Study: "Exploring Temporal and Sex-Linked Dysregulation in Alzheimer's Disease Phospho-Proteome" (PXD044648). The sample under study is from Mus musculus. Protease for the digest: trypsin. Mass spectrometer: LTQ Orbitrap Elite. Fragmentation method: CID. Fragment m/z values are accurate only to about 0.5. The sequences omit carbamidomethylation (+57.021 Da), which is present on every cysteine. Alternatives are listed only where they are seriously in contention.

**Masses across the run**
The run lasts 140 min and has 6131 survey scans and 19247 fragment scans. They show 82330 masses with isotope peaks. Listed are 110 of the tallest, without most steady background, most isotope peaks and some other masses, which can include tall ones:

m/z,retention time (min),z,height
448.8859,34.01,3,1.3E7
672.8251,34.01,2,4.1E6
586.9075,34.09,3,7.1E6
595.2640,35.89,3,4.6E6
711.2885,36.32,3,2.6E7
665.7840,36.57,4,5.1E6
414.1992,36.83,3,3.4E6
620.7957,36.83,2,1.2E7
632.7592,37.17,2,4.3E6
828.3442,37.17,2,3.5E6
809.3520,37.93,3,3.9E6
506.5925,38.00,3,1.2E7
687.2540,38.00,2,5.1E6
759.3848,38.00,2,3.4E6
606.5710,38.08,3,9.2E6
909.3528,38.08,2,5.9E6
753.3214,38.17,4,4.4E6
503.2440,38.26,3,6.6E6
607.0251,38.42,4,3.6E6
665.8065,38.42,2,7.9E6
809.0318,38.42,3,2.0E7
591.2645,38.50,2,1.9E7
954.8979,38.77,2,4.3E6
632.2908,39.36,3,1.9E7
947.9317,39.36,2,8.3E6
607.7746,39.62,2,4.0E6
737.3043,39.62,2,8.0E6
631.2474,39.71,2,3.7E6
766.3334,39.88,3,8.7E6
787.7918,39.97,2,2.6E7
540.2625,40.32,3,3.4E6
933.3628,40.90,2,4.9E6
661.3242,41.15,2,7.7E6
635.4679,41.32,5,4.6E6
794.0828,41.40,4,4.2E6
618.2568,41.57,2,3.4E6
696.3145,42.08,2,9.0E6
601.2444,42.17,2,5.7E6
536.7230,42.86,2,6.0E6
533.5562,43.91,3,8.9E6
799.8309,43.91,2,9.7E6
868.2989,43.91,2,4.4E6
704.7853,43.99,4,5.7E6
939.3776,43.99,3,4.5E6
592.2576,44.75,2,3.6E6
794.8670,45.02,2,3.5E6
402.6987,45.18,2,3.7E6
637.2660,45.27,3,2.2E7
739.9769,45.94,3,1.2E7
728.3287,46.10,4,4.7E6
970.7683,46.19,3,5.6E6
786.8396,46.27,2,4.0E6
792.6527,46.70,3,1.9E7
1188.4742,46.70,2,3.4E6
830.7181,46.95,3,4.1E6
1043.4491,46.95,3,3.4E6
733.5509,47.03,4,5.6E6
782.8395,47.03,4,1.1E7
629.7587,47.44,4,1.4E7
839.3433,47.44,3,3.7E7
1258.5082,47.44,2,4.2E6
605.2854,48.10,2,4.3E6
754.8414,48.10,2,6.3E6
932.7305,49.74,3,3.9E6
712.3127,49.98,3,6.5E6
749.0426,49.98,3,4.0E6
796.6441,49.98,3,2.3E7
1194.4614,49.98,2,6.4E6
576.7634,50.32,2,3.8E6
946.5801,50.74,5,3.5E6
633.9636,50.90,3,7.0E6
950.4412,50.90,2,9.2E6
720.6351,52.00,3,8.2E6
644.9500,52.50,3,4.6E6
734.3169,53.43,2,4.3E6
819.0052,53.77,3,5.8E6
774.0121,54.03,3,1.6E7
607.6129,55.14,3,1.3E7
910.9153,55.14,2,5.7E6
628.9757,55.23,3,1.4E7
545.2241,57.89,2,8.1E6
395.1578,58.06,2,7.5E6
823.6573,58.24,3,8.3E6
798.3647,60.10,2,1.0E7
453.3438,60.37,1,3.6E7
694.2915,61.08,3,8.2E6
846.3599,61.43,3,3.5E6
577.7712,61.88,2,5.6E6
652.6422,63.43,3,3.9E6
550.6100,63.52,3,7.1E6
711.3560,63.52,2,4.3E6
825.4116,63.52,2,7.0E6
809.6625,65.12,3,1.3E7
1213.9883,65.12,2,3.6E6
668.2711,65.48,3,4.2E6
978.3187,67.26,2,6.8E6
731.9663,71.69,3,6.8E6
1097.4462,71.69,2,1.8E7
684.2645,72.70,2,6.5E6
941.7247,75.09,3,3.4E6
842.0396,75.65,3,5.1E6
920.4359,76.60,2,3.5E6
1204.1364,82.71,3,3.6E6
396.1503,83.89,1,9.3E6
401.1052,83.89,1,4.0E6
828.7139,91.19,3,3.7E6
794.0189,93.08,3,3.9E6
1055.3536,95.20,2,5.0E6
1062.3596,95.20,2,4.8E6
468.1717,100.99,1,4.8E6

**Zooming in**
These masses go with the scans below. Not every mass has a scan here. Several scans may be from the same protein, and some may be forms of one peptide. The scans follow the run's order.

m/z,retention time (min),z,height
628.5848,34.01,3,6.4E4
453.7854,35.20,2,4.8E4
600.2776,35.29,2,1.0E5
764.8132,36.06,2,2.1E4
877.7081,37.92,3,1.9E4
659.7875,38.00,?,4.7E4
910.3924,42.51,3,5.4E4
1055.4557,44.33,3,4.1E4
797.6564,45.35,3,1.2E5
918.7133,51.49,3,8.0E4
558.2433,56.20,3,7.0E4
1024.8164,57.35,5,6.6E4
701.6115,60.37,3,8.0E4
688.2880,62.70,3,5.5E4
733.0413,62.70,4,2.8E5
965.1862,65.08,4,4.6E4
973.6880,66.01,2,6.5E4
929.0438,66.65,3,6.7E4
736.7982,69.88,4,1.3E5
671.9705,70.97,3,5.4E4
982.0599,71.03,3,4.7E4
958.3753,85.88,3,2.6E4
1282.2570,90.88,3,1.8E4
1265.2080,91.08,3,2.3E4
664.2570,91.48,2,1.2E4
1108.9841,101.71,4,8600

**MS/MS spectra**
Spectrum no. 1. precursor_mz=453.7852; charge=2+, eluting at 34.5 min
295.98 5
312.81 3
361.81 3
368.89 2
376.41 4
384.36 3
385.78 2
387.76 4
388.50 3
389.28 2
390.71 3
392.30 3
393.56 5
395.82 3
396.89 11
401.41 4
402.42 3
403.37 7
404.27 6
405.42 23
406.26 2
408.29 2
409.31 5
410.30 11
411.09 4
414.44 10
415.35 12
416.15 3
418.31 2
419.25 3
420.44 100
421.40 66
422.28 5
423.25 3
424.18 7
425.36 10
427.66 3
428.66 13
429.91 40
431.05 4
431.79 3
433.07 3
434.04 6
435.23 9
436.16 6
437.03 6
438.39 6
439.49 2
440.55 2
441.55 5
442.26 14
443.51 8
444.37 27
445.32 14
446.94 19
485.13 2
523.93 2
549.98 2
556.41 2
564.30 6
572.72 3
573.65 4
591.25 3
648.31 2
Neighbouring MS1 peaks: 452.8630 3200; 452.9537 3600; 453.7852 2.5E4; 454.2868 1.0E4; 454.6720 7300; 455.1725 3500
Peaks accounted for: no ion series assigned
Matches: none found

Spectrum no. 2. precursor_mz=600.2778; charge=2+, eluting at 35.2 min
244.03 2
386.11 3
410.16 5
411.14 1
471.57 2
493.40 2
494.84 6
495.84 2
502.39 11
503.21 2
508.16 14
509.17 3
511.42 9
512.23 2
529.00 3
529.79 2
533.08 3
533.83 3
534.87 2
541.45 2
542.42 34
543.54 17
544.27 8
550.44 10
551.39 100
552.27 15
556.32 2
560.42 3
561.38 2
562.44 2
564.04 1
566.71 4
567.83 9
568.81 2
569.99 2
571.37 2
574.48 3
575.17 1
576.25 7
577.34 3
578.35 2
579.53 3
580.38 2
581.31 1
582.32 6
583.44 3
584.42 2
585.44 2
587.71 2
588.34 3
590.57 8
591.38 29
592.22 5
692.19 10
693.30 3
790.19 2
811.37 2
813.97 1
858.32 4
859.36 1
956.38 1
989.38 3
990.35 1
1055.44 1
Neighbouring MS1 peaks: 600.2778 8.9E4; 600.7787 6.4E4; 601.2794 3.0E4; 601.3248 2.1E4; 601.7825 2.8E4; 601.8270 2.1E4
Peaks accounted for: y4 at 508.16, y6 +TT(+79.97) at 790.19, y8 +AK at 989.38, b5 at 511.42, y9-H3PO4²⁺ at 494.84, b5-H2O at 493.40, b8-H3PO4 at 858.32, b6 or y6-H3PO4 at 692.19, parent-H3PO4²⁺ at 551.39, parent-H2O²⁺ at 591.38, y4 13C at 509.17, b5 13C at 512.23, b8-H3PO4 13C at 859.36, y8 13C at 990.35
Matches:
- IPAKTT(+79.97)PS(+79.97)PK (fairly high, 90%)
- IPAKT(+79.97)TPS(+79.97)PK (very low, 5%)
Too few site-determining ions to place the modification firmly.

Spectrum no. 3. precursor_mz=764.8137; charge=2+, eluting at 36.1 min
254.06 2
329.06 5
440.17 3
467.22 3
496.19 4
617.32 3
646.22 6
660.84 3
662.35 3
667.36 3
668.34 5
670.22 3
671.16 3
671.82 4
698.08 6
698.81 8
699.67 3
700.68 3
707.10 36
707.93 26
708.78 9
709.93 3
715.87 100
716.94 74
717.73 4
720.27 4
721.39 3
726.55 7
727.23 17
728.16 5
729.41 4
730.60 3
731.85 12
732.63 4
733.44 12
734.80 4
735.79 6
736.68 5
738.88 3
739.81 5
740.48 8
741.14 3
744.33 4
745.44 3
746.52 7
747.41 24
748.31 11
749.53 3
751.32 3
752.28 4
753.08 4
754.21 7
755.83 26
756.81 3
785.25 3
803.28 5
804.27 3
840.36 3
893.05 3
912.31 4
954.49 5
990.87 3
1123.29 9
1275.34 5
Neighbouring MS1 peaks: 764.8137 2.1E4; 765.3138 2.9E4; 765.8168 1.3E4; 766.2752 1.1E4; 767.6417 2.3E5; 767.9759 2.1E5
Peaks accounted for: no ion series assigned
Matches: unassigned

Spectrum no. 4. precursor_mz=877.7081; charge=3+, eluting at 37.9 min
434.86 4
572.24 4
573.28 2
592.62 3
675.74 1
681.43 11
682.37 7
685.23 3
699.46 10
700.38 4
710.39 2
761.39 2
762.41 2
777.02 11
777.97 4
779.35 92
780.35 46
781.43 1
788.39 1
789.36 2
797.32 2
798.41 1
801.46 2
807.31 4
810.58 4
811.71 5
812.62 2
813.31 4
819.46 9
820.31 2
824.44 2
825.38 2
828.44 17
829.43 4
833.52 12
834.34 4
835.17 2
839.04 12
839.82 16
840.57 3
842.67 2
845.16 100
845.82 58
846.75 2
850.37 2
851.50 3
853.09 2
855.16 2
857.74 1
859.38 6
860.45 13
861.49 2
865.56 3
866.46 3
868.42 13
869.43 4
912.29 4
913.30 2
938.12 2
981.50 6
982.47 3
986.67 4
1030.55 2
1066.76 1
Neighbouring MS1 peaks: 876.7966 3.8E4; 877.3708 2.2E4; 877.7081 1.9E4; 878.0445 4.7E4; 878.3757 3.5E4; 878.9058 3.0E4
Peaks accounted for: y5 at 572.24, y8 +PAK at 868.42, y14²⁺ at 777.02, y15²⁺ +S(+79.97) at 860.45, y22³⁺ at 839.82, b8 at 797.32, b9 +D at 912.29, b8-H2O at 779.35, b16-H3PO4²⁺ at 833.52, parent-H3PO4³⁺ at 845.16, y5 13C at 573.28, b8-H2O 13C at 780.35, y8 13C at 869.43, b9 13C at 913.30
Matches:
- GGSSEELHDS(+79.97)PRDNSDPAKPGNER (fairly high, 85%)

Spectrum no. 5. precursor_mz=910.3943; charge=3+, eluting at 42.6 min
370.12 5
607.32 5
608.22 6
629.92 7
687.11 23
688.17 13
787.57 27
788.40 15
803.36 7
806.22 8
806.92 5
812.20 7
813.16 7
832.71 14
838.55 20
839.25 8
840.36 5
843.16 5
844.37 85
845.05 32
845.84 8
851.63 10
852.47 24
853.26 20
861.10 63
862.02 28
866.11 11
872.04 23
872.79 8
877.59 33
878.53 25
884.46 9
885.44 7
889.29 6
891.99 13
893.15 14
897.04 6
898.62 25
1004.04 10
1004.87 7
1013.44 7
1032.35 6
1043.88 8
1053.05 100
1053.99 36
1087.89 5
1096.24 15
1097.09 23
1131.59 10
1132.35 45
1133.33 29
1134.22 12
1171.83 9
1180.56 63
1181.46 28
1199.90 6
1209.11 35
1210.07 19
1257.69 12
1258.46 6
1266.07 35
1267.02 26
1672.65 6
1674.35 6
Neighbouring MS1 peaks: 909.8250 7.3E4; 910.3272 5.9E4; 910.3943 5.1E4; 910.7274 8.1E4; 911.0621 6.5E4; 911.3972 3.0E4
Peaks accounted for: y7 at 889.29, y11²⁺ at 629.92, y19²⁺ at 1053.05, y20²⁺ +S at 1096.24, y21²⁺ +A at 1132.35, y22²⁺ +P at 1180.56, y22³⁺ at 787.57, y23²⁺ +G at 1209.11, y24²⁺ +N at 1266.07, b4 at 370.12, y19-H3PO4²⁺ at 1004.04, y19-H2O²⁺ at 1043.88, y22-H3PO4²⁺ at 1131.59, y23-H2O²⁺ at 1199.90
Matches:
- VVNGPASPSESTSEEPGSQPEHS(+79.97)PSR (medium, 70%)
- VVNGPASPSESTSEEPGSQPEHSPS(+79.97)R (very low, 15%)
Too few site-determining ions to place the modification firmly.

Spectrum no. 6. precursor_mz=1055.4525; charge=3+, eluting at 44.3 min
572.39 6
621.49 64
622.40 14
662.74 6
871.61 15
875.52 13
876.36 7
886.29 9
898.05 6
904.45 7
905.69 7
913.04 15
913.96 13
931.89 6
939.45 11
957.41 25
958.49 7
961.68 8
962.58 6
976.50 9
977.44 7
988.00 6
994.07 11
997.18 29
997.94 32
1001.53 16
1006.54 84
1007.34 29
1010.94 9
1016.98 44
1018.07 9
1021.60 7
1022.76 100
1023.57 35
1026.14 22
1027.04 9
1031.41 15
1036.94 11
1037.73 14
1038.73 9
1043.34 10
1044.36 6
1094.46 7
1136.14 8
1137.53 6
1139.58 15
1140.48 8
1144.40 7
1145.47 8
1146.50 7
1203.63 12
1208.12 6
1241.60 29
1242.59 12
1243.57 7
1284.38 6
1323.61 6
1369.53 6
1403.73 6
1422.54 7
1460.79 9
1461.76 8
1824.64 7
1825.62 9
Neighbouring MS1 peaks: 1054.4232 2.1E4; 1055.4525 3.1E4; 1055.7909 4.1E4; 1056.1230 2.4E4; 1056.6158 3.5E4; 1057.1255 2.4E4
Peaks accounted for: y5 at 572.39, y8 +SSE at 875.52, y9 +T at 976.50, y11 +PA at 1144.40, y13 +T(+79.97)P at 1422.54, y16²⁺ +ENE at 898.05, y21²⁺ at 1203.63, y24³⁺ +EEE at 931.89, y26³⁺ +EG at 994.07, b8 at 886.29, b12 at 1369.53, b15²⁺ +ENE at 871.61, b26²⁺ at 1460.79, y13-H3PO4²⁺ at 662.74, b17-H3PO4²⁺ at 961.68, b17-H2O²⁺ at 1001.53, b20-H2O²⁺ at 1136.14, b11²⁺ or y12²⁺ at 621.49, b16-H3PO4²⁺ or y17-H3PO4²⁺ at 913.04, y20²⁺ or b21-H3PO4²⁺ at 1139.58, y12 or b11 at 1241.60, parent-H3PO4³⁺ at 1022.76, y8 13C at 876.36
Matches:
- LAEGEEEKPEEQENET(+79.97)PPATSSEAEQPK as its M+1 isotope (fairly high, 85%)

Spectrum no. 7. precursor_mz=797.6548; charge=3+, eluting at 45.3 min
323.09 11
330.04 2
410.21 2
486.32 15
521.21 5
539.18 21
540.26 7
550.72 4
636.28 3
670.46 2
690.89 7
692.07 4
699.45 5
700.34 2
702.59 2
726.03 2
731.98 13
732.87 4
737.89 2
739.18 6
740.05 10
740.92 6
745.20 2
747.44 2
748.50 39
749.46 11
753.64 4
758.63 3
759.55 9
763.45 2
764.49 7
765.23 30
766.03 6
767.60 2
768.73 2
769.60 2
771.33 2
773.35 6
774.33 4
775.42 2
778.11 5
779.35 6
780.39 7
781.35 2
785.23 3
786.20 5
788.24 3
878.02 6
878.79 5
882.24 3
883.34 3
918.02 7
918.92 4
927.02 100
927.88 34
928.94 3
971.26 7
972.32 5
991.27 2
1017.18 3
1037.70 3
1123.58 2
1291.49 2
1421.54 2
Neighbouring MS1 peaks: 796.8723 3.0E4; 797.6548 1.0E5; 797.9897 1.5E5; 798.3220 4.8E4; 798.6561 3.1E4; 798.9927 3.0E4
Peaks accounted for: y9 at 971.26, y9²⁺ at 486.32, y18²⁺ at 927.02, b5 at 539.18, b6 +P at 636.28, b13 at 1291.49, b15²⁺ +EP at 759.55, y18-H3PO4²⁺ at 878.02, b5-H2O at 521.21, parent-H3PO4³⁺ at 765.23, b5 13C at 540.26, y9 13C at 972.32
Matches:
- ESPPQPPADDGAEEPGSETS(+79.97)DAK (low, 40%)
- ESPPQPPADDGAEEPGS(+79.97)ETSDAK (very low, 30%)
- ESPPQPPADDGAEEPGSET(+79.97)SDAK (very low, 20%)
Too few site-determining ions to place the modification firmly.

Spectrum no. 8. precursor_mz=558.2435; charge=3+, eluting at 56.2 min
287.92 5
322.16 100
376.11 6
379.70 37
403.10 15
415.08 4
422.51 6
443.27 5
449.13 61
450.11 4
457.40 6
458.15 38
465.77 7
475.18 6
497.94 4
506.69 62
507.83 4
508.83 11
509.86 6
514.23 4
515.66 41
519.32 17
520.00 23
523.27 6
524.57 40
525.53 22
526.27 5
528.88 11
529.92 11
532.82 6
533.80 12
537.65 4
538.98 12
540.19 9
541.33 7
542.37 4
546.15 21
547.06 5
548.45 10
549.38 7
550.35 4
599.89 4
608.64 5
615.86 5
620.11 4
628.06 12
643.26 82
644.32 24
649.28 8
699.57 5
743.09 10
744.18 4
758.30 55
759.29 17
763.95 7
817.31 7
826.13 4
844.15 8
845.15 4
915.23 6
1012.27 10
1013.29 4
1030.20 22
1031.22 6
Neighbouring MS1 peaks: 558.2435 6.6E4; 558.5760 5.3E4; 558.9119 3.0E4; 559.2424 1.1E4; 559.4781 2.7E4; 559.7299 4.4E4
Peaks accounted for: y4 at 376.11, y5 +V at 475.18, y6 +A at 546.15, y7 +P at 643.26, y7²⁺ at 322.16, y8 +D at 758.30, y8²⁺ at 379.70, y9²⁺ +A at 415.08, y10²⁺ +T at 465.77, y11²⁺ +D at 523.27, b5 at 628.06, b6 +D at 743.09, b7 +T at 844.15, b8 +A at 915.23, b8²⁺ at 458.15, b9 +D at 1030.20, b9²⁺ at 515.66, b12²⁺ +PAV at 649.28, b7-H2O at 826.13, b8-H3PO4 at 817.31, b8-H2O²⁺ at 449.13, b9-H2O at 1012.27, b9-H2O²⁺ at 506.69, y6 13C at 547.06, y7 13C at 644.32, b6 13C at 744.18, y8 13C at 759.29, b7 13C at 845.15, b9-H2O 13C at 1013.29, b9 13C at 1031.22
Matches:
- MS(+79.97)ESLDTADPAVTGAK (low, 60%)
- MSES(+79.97)LDTADPAVTGAK (very low, 35%)
Too few site-determining ions to place the modification firmly.

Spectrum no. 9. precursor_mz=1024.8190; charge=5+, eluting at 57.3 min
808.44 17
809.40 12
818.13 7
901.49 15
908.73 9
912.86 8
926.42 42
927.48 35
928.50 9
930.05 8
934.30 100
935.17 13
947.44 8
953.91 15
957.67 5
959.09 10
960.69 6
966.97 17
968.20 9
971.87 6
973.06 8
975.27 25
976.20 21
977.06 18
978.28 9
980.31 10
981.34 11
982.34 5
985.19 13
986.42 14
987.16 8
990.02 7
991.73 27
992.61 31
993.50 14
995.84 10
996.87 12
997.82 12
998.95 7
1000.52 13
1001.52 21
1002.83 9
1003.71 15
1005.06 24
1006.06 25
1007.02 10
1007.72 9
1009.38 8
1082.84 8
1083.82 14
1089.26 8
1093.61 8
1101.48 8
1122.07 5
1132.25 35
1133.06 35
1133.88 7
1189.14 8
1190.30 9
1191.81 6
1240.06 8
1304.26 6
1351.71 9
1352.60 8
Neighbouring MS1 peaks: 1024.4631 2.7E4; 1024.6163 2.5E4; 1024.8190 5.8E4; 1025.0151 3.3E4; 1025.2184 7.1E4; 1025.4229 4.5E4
Peaks accounted for: no ion series assigned
Matches: no confident match

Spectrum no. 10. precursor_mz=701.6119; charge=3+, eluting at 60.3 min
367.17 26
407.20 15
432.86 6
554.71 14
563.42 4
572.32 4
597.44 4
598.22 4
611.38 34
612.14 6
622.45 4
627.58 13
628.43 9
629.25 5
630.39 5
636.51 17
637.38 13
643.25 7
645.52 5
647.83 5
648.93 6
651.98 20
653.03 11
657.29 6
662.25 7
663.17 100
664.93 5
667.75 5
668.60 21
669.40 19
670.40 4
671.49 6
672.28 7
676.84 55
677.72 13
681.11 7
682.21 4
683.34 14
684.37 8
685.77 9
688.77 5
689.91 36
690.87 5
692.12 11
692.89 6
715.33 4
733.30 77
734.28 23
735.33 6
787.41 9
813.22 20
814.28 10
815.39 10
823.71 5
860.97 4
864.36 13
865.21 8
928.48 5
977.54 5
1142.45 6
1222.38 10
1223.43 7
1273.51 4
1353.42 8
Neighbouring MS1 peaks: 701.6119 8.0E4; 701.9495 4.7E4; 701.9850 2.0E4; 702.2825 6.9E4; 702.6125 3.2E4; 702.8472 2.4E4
Peaks accounted for: y6 at 636.51, y7 +P at 733.30, y7²⁺ at 367.17, y8 +M at 864.36, y8²⁺ at 432.86, y9 +L at 977.54, y14²⁺ at 787.41, y15²⁺ +F at 860.97, y7-H2O at 715.33, b9-H2O²⁺ at 554.71, b10-H2O²⁺ at 611.38, b11-H2O²⁺ at 676.84, b11²⁺ or b12-H3PO4²⁺ at 685.77, y8 13C at 865.21
Matches:
- QSS(+79.97)FPHCSDLMPSGSEEK (low, 50%)
- QS(+79.97)SFPHCSDLMPSGSEEK (low, 45%)
Too few site-determining ions to place the modification firmly.

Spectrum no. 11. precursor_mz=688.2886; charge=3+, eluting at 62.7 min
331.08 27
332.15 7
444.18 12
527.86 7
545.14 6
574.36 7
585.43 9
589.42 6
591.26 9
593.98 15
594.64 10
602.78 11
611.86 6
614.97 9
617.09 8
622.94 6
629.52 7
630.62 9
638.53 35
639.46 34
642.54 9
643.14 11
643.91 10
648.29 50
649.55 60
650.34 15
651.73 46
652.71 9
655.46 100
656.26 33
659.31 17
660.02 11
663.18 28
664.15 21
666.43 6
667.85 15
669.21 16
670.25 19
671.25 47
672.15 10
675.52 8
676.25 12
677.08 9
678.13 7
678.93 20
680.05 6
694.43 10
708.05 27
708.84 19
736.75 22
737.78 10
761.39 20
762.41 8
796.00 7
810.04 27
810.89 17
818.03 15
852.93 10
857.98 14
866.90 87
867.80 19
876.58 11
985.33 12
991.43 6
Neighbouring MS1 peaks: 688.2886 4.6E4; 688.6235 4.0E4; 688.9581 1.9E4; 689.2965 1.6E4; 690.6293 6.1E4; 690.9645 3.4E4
Peaks accounted for: y3 +PSK at 331.08, y4 +I at 444.18, y5 +F at 591.26, y6 +G at 648.29, y7 +I at 761.39, y8 +D at 876.58, y9 +D at 991.43, b10²⁺ at 651.73, b12²⁺ +IG at 736.75, b14²⁺ +FI at 866.90, y5-NH3 at 574.36, b8-H2O²⁺ at 527.86, b9-H3PO4²⁺ at 545.14, b11-H3PO4²⁺ at 659.31, b14-H3PO4²⁺ at 818.03, parent-H3PO4³⁺ at 655.46, y7 13C at 762.41
Matches:
- RVHS(+79.97)DS(+79.97)ETDDIGFIPSK (fairly high, 95%)

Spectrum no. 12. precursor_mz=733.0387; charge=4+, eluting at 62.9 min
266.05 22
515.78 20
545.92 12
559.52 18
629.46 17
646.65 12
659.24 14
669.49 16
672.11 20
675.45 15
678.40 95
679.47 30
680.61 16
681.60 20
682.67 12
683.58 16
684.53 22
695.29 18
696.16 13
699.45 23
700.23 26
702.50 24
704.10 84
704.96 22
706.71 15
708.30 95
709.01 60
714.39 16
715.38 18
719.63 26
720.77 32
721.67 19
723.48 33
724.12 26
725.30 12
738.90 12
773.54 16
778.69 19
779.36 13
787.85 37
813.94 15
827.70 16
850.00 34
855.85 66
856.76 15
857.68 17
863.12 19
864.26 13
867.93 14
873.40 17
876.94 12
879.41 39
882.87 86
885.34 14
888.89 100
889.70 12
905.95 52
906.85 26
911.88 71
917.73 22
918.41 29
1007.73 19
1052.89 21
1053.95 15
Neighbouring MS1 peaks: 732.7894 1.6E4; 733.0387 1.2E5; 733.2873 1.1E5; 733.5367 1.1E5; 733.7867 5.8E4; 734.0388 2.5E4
Peaks accounted for: no ion series assigned
Matches: no confident match

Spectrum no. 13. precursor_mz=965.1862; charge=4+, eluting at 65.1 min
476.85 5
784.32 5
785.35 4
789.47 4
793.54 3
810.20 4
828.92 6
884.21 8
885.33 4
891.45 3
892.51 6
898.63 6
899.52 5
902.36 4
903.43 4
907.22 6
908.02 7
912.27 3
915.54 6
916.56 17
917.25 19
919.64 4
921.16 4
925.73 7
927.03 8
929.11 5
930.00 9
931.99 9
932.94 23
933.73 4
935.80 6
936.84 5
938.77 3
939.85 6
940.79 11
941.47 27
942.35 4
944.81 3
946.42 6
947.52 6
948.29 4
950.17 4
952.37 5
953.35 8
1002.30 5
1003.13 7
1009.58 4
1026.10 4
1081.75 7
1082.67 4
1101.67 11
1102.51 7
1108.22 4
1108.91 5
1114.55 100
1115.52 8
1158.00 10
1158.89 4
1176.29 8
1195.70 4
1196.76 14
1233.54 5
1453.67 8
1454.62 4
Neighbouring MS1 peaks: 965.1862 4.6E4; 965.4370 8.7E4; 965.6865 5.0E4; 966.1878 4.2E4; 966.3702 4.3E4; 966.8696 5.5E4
Peaks accounted for: y7 at 784.32, y9 +PA at 952.37, y22²⁺ at 1101.67, y32³⁺ at 1114.55, y33³⁺ +M at 1158.00, b27³⁺ at 931.99, b28²⁺ +L at 1453.67, parent-H3PO4⁴⁺ at 940.79
Matches:
- AAEDMPEAEQDLERAPTPGGGHPDS(+79.97)PGLPAPAGQQQR (medium, 80%)
- AAEDMPEAEQDLERAPT(+79.97)PGGGHPDSPGLPAPAGQQQR (very low, 5%)
Too few site-determining ions to place the modification firmly.

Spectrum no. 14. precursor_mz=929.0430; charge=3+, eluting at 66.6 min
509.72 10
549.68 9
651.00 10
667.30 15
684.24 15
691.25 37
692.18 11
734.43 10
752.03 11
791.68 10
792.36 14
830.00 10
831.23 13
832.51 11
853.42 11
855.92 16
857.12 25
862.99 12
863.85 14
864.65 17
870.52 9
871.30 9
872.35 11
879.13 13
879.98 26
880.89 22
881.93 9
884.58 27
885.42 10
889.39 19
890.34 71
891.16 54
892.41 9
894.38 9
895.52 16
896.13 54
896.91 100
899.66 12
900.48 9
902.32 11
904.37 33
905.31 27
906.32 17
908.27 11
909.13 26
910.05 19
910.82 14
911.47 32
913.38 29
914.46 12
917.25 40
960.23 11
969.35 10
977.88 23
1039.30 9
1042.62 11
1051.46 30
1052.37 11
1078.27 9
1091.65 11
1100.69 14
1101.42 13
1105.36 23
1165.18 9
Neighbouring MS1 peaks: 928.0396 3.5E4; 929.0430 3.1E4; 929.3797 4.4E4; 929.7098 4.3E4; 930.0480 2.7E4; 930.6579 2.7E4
Peaks accounted for: y7 at 691.25, y8 +T at 792.36, y13²⁺ at 734.43, y16²⁺ +GAD at 855.92, y17²⁺ +D at 913.38, y18²⁺ +E at 977.88, y19²⁺ +F at 1051.46, y21²⁺ +QV at 1165.18, b6 at 684.24, b6-NH3 at 667.30, b14-H3PO4²⁺ at 752.03, y9-NH3 or y17-H2O²⁺ at 904.37, parent-H3PO4³⁺ at 896.13, y7 13C at 692.18
Matches:
- QSQIQVFEDGADT(+79.97)TS(+79.97)PETPDSSASK (very low, 25%)
- QSQIQVFEDGADTTS(+79.97)PET(+79.97)PDSSASK (very low, 25%)
- QSQIQVFEDGADTT(+79.97)S(+79.97)PETPDSSASK (very low, 15%)
- QSQIQVFEDGADTT(+79.97)SPET(+79.97)PDSSASK (very low, 5%)
Too few site-determining ions to place the modification firmly.

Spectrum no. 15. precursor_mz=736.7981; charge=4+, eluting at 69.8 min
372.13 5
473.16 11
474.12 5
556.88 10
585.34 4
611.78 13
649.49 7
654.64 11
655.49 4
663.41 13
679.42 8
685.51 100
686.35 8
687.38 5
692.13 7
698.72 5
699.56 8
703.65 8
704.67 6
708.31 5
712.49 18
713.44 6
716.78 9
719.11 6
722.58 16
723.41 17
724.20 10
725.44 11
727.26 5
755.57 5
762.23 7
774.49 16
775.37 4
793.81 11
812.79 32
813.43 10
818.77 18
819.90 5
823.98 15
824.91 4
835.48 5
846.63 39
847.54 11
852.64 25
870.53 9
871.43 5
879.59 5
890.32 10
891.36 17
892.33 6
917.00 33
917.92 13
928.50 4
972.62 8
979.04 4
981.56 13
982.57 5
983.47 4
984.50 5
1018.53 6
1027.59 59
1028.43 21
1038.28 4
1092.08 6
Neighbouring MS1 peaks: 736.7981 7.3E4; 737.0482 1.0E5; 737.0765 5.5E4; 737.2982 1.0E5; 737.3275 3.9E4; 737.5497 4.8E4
Peaks accounted for: y13²⁺ at 835.48, y15²⁺ +DA at 928.50, y17²⁺ +PT at 1027.59, y17³⁺ at 685.51, y21³⁺ at 818.77, y22³⁺ +T at 852.64, y23³⁺ +I at 890.32, b6 at 663.41, b8 +VE at 891.36, y15-H3PO4²⁺ at 879.59, y21-H2O³⁺ at 812.79, b3-H2O at 372.13, b4-H2O at 473.16, parent-H3PO4⁴⁺ at 712.49
Matches:
- EFITGDVEPTDAESAWHS(+79.97)ENEEEDK (low, 60%)
- EFITGDVEPTDAES(+79.97)AWHSENEEEDK (very low, 35%)
Too few site-determining ions to place the modification firmly.

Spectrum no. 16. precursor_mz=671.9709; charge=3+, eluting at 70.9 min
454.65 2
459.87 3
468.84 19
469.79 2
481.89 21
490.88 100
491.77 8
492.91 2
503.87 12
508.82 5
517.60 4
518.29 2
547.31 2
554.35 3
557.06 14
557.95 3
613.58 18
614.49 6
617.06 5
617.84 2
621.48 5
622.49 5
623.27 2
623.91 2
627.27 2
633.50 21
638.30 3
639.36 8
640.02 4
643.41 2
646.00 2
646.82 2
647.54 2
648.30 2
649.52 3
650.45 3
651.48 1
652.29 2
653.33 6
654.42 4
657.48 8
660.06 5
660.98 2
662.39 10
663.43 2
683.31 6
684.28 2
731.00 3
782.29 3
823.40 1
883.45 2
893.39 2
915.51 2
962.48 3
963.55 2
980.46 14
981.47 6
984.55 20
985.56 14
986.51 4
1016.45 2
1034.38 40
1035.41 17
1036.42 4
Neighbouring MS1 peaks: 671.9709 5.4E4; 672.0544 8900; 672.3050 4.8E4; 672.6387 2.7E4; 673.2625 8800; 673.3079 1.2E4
Peaks accounted for: y4 at 554.35, y5 +E at 683.31, y6 +V at 782.29, y8 +PT at 980.46, y8²⁺ at 490.88, y9²⁺ +I at 547.31, b8 at 1034.38, b12²⁺ at 731.00, y8-H2O²⁺ at 481.89, b8-H3PO4²⁺ at 468.84, parent-H3PO4³⁺ at 639.36, y5 13C at 684.28, y8 13C at 981.47, b8 13C at 1035.41
Matches:
- GTFRES(+79.97)YIPTVEDTYR (medium, 75%)
- GT(+79.97)FRESYIPTVEDTYR (very low, 20%)
- GTFRESY(+79.97)IPTVEDTYR (very low, 5%)
Too few site-determining ions to place the modification firmly.

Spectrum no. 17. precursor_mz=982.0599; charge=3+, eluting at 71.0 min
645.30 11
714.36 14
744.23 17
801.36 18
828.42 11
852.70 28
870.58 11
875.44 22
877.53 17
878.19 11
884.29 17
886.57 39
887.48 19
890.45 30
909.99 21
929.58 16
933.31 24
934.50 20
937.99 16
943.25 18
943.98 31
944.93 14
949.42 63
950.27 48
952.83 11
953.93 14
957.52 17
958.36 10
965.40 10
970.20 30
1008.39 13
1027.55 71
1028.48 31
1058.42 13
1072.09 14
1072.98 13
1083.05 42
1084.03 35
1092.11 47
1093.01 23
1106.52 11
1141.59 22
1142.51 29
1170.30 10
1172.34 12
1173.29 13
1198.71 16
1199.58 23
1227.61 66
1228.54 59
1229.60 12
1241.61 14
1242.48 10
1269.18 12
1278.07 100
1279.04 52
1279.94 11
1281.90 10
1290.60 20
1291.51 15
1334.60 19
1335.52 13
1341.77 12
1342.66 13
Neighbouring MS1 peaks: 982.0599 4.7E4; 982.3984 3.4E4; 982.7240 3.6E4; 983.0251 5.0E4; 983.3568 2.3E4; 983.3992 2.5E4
Peaks accounted for: y17²⁺ at 1027.55, y18²⁺ +E at 1092.11, y19²⁺ +V at 1141.59, y21²⁺ +GD at 1227.61, y23²⁺ +IT at 1334.60, y23³⁺ at 890.45, b6-H2O at 645.30, parent-H3PO4³⁺ at 949.42
Matches:
- EFITGDVEPTDAESAWHS(+79.97)ENEEEDK (low, 45%)
- EFITGDVEPTDAES(+79.97)AWHSENEEEDK (low, 40%)
- EFITGDVEPT(+79.97)DAESAWHSENEEEDK (very low, 10%)
Too few site-determining ions to place the modification firmly.

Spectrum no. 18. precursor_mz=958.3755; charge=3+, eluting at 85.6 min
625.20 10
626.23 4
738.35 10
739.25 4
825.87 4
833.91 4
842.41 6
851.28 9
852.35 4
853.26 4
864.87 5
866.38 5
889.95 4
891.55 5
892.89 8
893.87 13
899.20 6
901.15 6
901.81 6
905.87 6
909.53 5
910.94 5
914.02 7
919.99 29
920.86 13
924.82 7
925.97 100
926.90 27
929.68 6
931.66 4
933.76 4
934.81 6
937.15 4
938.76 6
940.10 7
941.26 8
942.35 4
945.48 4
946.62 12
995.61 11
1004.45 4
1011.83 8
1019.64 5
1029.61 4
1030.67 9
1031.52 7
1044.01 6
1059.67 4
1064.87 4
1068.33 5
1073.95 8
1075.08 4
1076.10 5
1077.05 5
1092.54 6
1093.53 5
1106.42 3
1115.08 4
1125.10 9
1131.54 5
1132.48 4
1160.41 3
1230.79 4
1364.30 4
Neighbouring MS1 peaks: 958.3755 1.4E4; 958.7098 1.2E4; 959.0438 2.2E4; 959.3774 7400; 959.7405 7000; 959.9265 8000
Peaks accounted for: no ion series assigned
Matches: not identified

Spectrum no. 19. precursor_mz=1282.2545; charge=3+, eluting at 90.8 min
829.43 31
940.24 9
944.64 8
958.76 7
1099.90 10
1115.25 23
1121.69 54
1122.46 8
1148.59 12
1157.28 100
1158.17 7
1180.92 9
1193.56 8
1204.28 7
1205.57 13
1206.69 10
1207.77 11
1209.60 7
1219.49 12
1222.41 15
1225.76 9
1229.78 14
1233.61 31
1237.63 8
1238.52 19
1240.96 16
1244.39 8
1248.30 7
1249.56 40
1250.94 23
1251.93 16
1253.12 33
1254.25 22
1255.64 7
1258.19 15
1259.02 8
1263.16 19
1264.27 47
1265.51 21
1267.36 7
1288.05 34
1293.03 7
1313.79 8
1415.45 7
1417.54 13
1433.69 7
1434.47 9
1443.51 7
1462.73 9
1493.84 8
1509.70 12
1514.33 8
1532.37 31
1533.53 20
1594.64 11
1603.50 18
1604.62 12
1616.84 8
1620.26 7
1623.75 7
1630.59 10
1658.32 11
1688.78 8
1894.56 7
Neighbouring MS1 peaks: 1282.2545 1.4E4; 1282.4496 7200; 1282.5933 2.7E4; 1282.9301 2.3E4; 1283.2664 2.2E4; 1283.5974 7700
Peaks accounted for: y16²⁺ at 829.43, y19²⁺ +TSA at 958.76, y22²⁺ +PEV at 1121.69, y23²⁺ +A at 1157.28, b16 at 1603.50, y14-H2O at 1443.51, b14-H2O at 1415.45, b15-H3PO4 at 1434.47, b26-H2O²⁺ at 1255.64, b28-H3PO4²⁺ at 1293.03, b27-H3PO4²⁺ or b26²⁺ at 1264.27, b15 or y30²⁺ at 1532.37, parent-H3PO4³⁺ at 1249.56, b16 13C at 1604.62
Matches:
- LAS(+79.97)PSGSTSS(+79.97)GLEVVAPEVTSAPVSGPGILDDSATICR (very low, 10%)
- LAS(+79.97)PSGSTS(+79.97)SGLEVVAPEVTSAPVSGPGILDDSATICR (very low, 10%)
- LAS(+79.97)PSGS(+79.97)TSSGLEVVAPEVTSAPVSGPGILDDSATICR (very low, 10%)
- LAS(+79.97)PS(+79.97)GSTSSGLEVVAPEVTSAPVSGPGILDDSATICR (very low, 5%)
Too few site-determining ions to place the modification firmly.

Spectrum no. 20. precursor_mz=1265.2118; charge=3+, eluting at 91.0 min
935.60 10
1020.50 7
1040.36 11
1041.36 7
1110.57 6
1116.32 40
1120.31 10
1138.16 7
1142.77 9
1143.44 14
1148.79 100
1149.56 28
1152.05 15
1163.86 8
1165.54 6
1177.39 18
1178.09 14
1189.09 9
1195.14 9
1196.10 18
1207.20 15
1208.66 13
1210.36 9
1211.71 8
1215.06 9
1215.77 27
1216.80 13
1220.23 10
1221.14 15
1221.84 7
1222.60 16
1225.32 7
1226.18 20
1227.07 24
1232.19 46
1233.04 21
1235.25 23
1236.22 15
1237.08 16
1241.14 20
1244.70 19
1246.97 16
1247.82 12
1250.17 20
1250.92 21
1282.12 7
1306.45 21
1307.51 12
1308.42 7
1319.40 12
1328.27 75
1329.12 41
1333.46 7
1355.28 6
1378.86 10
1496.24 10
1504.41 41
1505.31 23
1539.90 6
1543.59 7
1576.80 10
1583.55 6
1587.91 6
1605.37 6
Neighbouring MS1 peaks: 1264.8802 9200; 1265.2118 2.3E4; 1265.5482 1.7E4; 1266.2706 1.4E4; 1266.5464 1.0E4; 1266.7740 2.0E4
Peaks accounted for: y11 at 1306.45, y20²⁺ at 1152.05, y24²⁺ at 1328.27, y25²⁺ +T at 1378.86, y28²⁺ +PPG at 1504.41, y30²⁺ +DS at 1605.37, b11-H3PO4 at 1040.36, b11-H2O at 1120.31, b24-H3PO4²⁺ at 1195.14, b24-H2O²⁺ or b12 at 1235.25, parent-H3PO4³⁺ at 1232.19, b11-H3PO4 13C at 1041.36, y11 13C at 1307.51
Matches:
- DFS(+79.97)PGDSPPGTPPASPLSSAWHAFPEEDSDSPQFR as its M+1 isotope (low, 55%)
- DFSPGDS(+79.97)PPGTPPASPLSSAWHAFPEEDSDSPQFR as its M+1 isotope (very low, 15%)
Too few site-determining ions to place the modification firmly.

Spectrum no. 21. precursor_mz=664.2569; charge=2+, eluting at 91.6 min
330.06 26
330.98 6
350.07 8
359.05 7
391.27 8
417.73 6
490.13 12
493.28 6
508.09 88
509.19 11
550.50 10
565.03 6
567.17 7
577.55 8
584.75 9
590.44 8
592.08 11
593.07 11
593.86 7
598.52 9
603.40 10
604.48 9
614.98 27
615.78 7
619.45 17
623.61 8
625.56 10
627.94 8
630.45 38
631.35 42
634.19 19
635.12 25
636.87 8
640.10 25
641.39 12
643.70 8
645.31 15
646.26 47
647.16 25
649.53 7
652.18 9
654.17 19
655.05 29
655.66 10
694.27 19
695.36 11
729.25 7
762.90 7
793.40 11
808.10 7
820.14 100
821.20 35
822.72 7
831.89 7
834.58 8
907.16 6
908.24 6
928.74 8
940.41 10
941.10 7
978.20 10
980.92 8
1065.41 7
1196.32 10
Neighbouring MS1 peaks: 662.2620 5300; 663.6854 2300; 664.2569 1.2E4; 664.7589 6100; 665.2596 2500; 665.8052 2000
Peaks accounted for: y3 +SMI at 350.07, y5 +SA at 508.09, y6 +W at 694.27, y7 +N at 808.10, b2 +Y(+79.97)F at 391.27, b4 +EN at 634.19, b5 +W at 820.14, b6 +S at 907.16, b7 +A at 978.20, b8 +S at 1065.41, b9 +M at 1196.32, y5-H2O at 490.13, parent-H2O²⁺ at 655.05, y5 13C at 509.19, b5 13C at 821.20
Matches:
- Y(+79.97)FENWSASMI (high, 99%)

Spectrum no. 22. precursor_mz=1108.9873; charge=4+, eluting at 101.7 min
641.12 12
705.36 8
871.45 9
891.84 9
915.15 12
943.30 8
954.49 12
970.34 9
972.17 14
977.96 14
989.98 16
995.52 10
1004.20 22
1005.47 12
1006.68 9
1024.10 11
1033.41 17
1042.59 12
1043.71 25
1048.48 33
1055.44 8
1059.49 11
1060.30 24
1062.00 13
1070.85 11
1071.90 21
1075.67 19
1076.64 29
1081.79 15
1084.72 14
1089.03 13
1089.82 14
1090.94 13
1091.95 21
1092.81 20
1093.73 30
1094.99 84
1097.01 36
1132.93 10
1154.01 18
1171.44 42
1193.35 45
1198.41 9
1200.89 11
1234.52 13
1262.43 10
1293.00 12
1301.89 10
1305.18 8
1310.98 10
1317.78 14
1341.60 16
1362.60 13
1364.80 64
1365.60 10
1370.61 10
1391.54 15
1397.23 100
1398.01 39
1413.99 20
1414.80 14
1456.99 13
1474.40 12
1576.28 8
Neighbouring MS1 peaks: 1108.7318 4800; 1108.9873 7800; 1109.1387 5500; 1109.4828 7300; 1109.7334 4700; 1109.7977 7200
Peaks accounted for: no ion series assigned
Matches: no peptide assigned

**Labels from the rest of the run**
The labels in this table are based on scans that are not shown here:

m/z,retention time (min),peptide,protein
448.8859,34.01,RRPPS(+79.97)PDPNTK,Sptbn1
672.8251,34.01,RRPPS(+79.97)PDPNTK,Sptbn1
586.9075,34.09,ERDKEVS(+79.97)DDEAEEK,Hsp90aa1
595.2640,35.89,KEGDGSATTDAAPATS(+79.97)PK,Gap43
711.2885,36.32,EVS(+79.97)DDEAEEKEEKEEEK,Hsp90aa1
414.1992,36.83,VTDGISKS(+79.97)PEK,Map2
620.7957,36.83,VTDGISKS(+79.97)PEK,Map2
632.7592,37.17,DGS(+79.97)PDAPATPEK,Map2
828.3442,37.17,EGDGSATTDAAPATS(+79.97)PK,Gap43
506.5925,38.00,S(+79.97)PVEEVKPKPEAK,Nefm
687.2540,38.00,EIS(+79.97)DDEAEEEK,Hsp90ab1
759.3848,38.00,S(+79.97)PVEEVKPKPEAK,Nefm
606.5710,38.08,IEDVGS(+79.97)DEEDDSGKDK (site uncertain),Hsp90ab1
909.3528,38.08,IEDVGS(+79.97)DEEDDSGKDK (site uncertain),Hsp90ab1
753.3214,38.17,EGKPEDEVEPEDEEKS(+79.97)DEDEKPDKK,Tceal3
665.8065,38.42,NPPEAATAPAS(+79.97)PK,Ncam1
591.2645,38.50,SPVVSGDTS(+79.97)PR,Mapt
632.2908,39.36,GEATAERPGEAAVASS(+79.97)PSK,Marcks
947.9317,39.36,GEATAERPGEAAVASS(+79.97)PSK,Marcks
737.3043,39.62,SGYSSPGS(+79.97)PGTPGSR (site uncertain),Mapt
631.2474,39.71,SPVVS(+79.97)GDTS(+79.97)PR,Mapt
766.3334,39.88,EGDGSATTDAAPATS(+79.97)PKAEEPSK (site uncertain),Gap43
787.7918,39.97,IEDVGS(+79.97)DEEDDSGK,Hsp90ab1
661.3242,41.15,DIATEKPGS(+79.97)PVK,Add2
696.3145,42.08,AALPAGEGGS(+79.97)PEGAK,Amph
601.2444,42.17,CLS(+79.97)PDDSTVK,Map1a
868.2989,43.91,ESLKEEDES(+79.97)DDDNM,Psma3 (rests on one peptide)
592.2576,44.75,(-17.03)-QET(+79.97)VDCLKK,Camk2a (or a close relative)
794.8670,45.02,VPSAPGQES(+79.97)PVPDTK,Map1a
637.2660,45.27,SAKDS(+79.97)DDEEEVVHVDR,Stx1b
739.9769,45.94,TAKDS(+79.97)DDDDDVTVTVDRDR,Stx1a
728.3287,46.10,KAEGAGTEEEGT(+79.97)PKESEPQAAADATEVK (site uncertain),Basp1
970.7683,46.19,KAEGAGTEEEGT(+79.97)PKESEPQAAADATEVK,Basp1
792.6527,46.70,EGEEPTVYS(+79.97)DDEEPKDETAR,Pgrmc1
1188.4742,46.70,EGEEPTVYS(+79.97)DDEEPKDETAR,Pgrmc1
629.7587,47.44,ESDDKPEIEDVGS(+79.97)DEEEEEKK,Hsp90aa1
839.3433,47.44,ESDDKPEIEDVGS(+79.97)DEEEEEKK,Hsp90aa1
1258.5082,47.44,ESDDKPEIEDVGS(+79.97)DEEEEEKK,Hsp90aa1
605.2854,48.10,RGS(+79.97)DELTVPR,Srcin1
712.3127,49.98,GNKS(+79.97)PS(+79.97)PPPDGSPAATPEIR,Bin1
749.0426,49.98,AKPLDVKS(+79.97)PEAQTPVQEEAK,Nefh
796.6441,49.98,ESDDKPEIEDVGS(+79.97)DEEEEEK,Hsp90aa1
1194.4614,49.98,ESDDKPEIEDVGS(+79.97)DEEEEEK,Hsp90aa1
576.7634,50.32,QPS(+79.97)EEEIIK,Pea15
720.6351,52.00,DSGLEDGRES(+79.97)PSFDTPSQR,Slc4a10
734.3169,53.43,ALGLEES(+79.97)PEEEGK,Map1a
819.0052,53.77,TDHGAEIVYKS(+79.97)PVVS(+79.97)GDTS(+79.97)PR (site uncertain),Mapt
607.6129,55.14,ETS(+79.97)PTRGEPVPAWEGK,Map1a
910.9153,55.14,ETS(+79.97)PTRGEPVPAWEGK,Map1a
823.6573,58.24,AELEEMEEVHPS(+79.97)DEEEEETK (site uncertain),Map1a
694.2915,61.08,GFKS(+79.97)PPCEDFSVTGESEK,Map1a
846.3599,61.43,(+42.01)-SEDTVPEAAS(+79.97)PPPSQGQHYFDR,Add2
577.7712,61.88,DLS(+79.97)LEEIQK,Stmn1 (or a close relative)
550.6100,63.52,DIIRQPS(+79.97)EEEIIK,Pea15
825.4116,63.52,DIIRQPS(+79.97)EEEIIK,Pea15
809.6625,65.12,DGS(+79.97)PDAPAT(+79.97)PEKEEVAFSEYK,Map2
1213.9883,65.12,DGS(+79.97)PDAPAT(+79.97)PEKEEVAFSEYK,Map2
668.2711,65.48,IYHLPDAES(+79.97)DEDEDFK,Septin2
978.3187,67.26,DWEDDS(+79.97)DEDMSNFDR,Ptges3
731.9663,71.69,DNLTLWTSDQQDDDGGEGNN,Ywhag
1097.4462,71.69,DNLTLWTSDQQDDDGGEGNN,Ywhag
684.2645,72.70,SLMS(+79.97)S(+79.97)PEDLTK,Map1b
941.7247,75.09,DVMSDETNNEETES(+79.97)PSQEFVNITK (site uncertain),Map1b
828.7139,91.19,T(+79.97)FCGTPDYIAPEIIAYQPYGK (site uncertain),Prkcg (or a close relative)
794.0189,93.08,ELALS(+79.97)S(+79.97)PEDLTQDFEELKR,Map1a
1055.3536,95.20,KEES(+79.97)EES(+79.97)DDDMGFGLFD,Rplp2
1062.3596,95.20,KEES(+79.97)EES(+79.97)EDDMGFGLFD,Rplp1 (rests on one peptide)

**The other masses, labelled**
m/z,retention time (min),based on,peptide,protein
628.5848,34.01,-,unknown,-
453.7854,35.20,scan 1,unknown,-
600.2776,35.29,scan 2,IPAKTT(+79.97)PS(+79.97)PK (site uncertain),Mapt
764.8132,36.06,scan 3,unknown,-
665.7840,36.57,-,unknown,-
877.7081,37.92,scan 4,GGSSEELHDS(+79.97)PRDNSDPAKPGNER,Hdgfl2
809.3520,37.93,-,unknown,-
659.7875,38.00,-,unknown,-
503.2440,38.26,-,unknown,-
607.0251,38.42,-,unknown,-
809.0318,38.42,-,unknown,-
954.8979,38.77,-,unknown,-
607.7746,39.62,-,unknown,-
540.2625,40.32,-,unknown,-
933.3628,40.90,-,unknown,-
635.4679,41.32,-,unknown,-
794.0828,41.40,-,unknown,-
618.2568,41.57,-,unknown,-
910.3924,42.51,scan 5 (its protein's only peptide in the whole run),VVNGPASPSESTSEEPGSQPEHS(+79.97)PSR (site uncertain),Kndc1 (rests on one peptide)
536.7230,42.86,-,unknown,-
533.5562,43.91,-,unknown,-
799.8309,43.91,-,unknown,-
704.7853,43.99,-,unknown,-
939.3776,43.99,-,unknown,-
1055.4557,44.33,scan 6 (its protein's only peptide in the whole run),LAEGEEEKPEEQENET(+79.97)PPATSSEAEQPK as its M+1 isotope,Hp1bp3 (rests on one peptide)
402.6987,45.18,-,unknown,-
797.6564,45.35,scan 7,ESPPQPPADDGAEEPGSETS(+79.97)DAK (site uncertain),Mapt
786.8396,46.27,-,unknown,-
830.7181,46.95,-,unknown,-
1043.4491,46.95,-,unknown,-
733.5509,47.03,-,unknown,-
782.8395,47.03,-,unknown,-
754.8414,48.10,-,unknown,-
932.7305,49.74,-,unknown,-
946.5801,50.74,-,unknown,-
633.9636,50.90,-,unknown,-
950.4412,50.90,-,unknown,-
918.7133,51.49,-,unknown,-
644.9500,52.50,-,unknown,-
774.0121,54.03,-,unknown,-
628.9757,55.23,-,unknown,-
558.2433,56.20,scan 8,MS(+79.97)ESLDTADPAVTGAK (site uncertain),Rab3a
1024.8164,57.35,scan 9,unknown,-
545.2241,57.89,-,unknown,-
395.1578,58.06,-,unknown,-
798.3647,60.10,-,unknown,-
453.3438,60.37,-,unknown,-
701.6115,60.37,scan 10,QSS(+79.97)FPHCSDLMPSGSEEK (site uncertain),Kcna4
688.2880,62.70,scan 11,RVHS(+79.97)DS(+79.97)ETDDIGFIPSK,Dlg4
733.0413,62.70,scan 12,unknown,-
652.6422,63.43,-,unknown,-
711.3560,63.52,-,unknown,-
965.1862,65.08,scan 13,AAEDMPEAEQDLERAPTPGGGHPDS(+79.97)PGLPAPAGQQQR (site uncertain),Apba1
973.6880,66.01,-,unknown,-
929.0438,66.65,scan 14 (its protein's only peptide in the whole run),QSQIQVFEDGADT(+79.97)TS(+79.97)PETPDSSASK (only a guess),"Dctn1, if the peptide is right (rests on one peptide)"
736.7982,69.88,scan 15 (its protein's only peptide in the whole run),EFITGDVEPTDAESAWHS(+79.97)ENEEEDK (site uncertain),Nap1l4 (rests on one peptide)
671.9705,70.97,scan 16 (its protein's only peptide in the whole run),GTFRES(+79.97)YIPTVEDTYR (site uncertain),Diras2 (rests on one peptide)
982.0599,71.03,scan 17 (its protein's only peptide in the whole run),EFITGDVEPTDAESAWHS(+79.97)ENEEEDK (site uncertain),Nap1l4 (rests on one peptide)
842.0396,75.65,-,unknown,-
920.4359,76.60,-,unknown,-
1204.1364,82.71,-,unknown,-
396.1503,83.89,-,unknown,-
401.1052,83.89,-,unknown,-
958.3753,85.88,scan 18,unknown,-
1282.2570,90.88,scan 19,LAS(+79.97)PSGSTSS(+79.97)GLEVVAPEVTSAPVSGPGILDDSATICR (only a guess),"Trim28, if the peptide is right"
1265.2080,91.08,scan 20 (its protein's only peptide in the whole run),DFS(+79.97)PGDSPPGTPPASPLSSAWHAFPEEDSDSPQFR as its M+1 isotope (uncertain),"Tbc1d4, if the peptide is right (rests on one peptide)"
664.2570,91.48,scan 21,Y(+79.97)FENWSASMI,Mtco2
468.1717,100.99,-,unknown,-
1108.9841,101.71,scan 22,unknown,-

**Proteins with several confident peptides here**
- Scans 2 and 7: 2 peptides of Microtubule-associated protein tau (Mapt, P10637). These scans cover residues 34-56 and 463-472 of its 733 residues.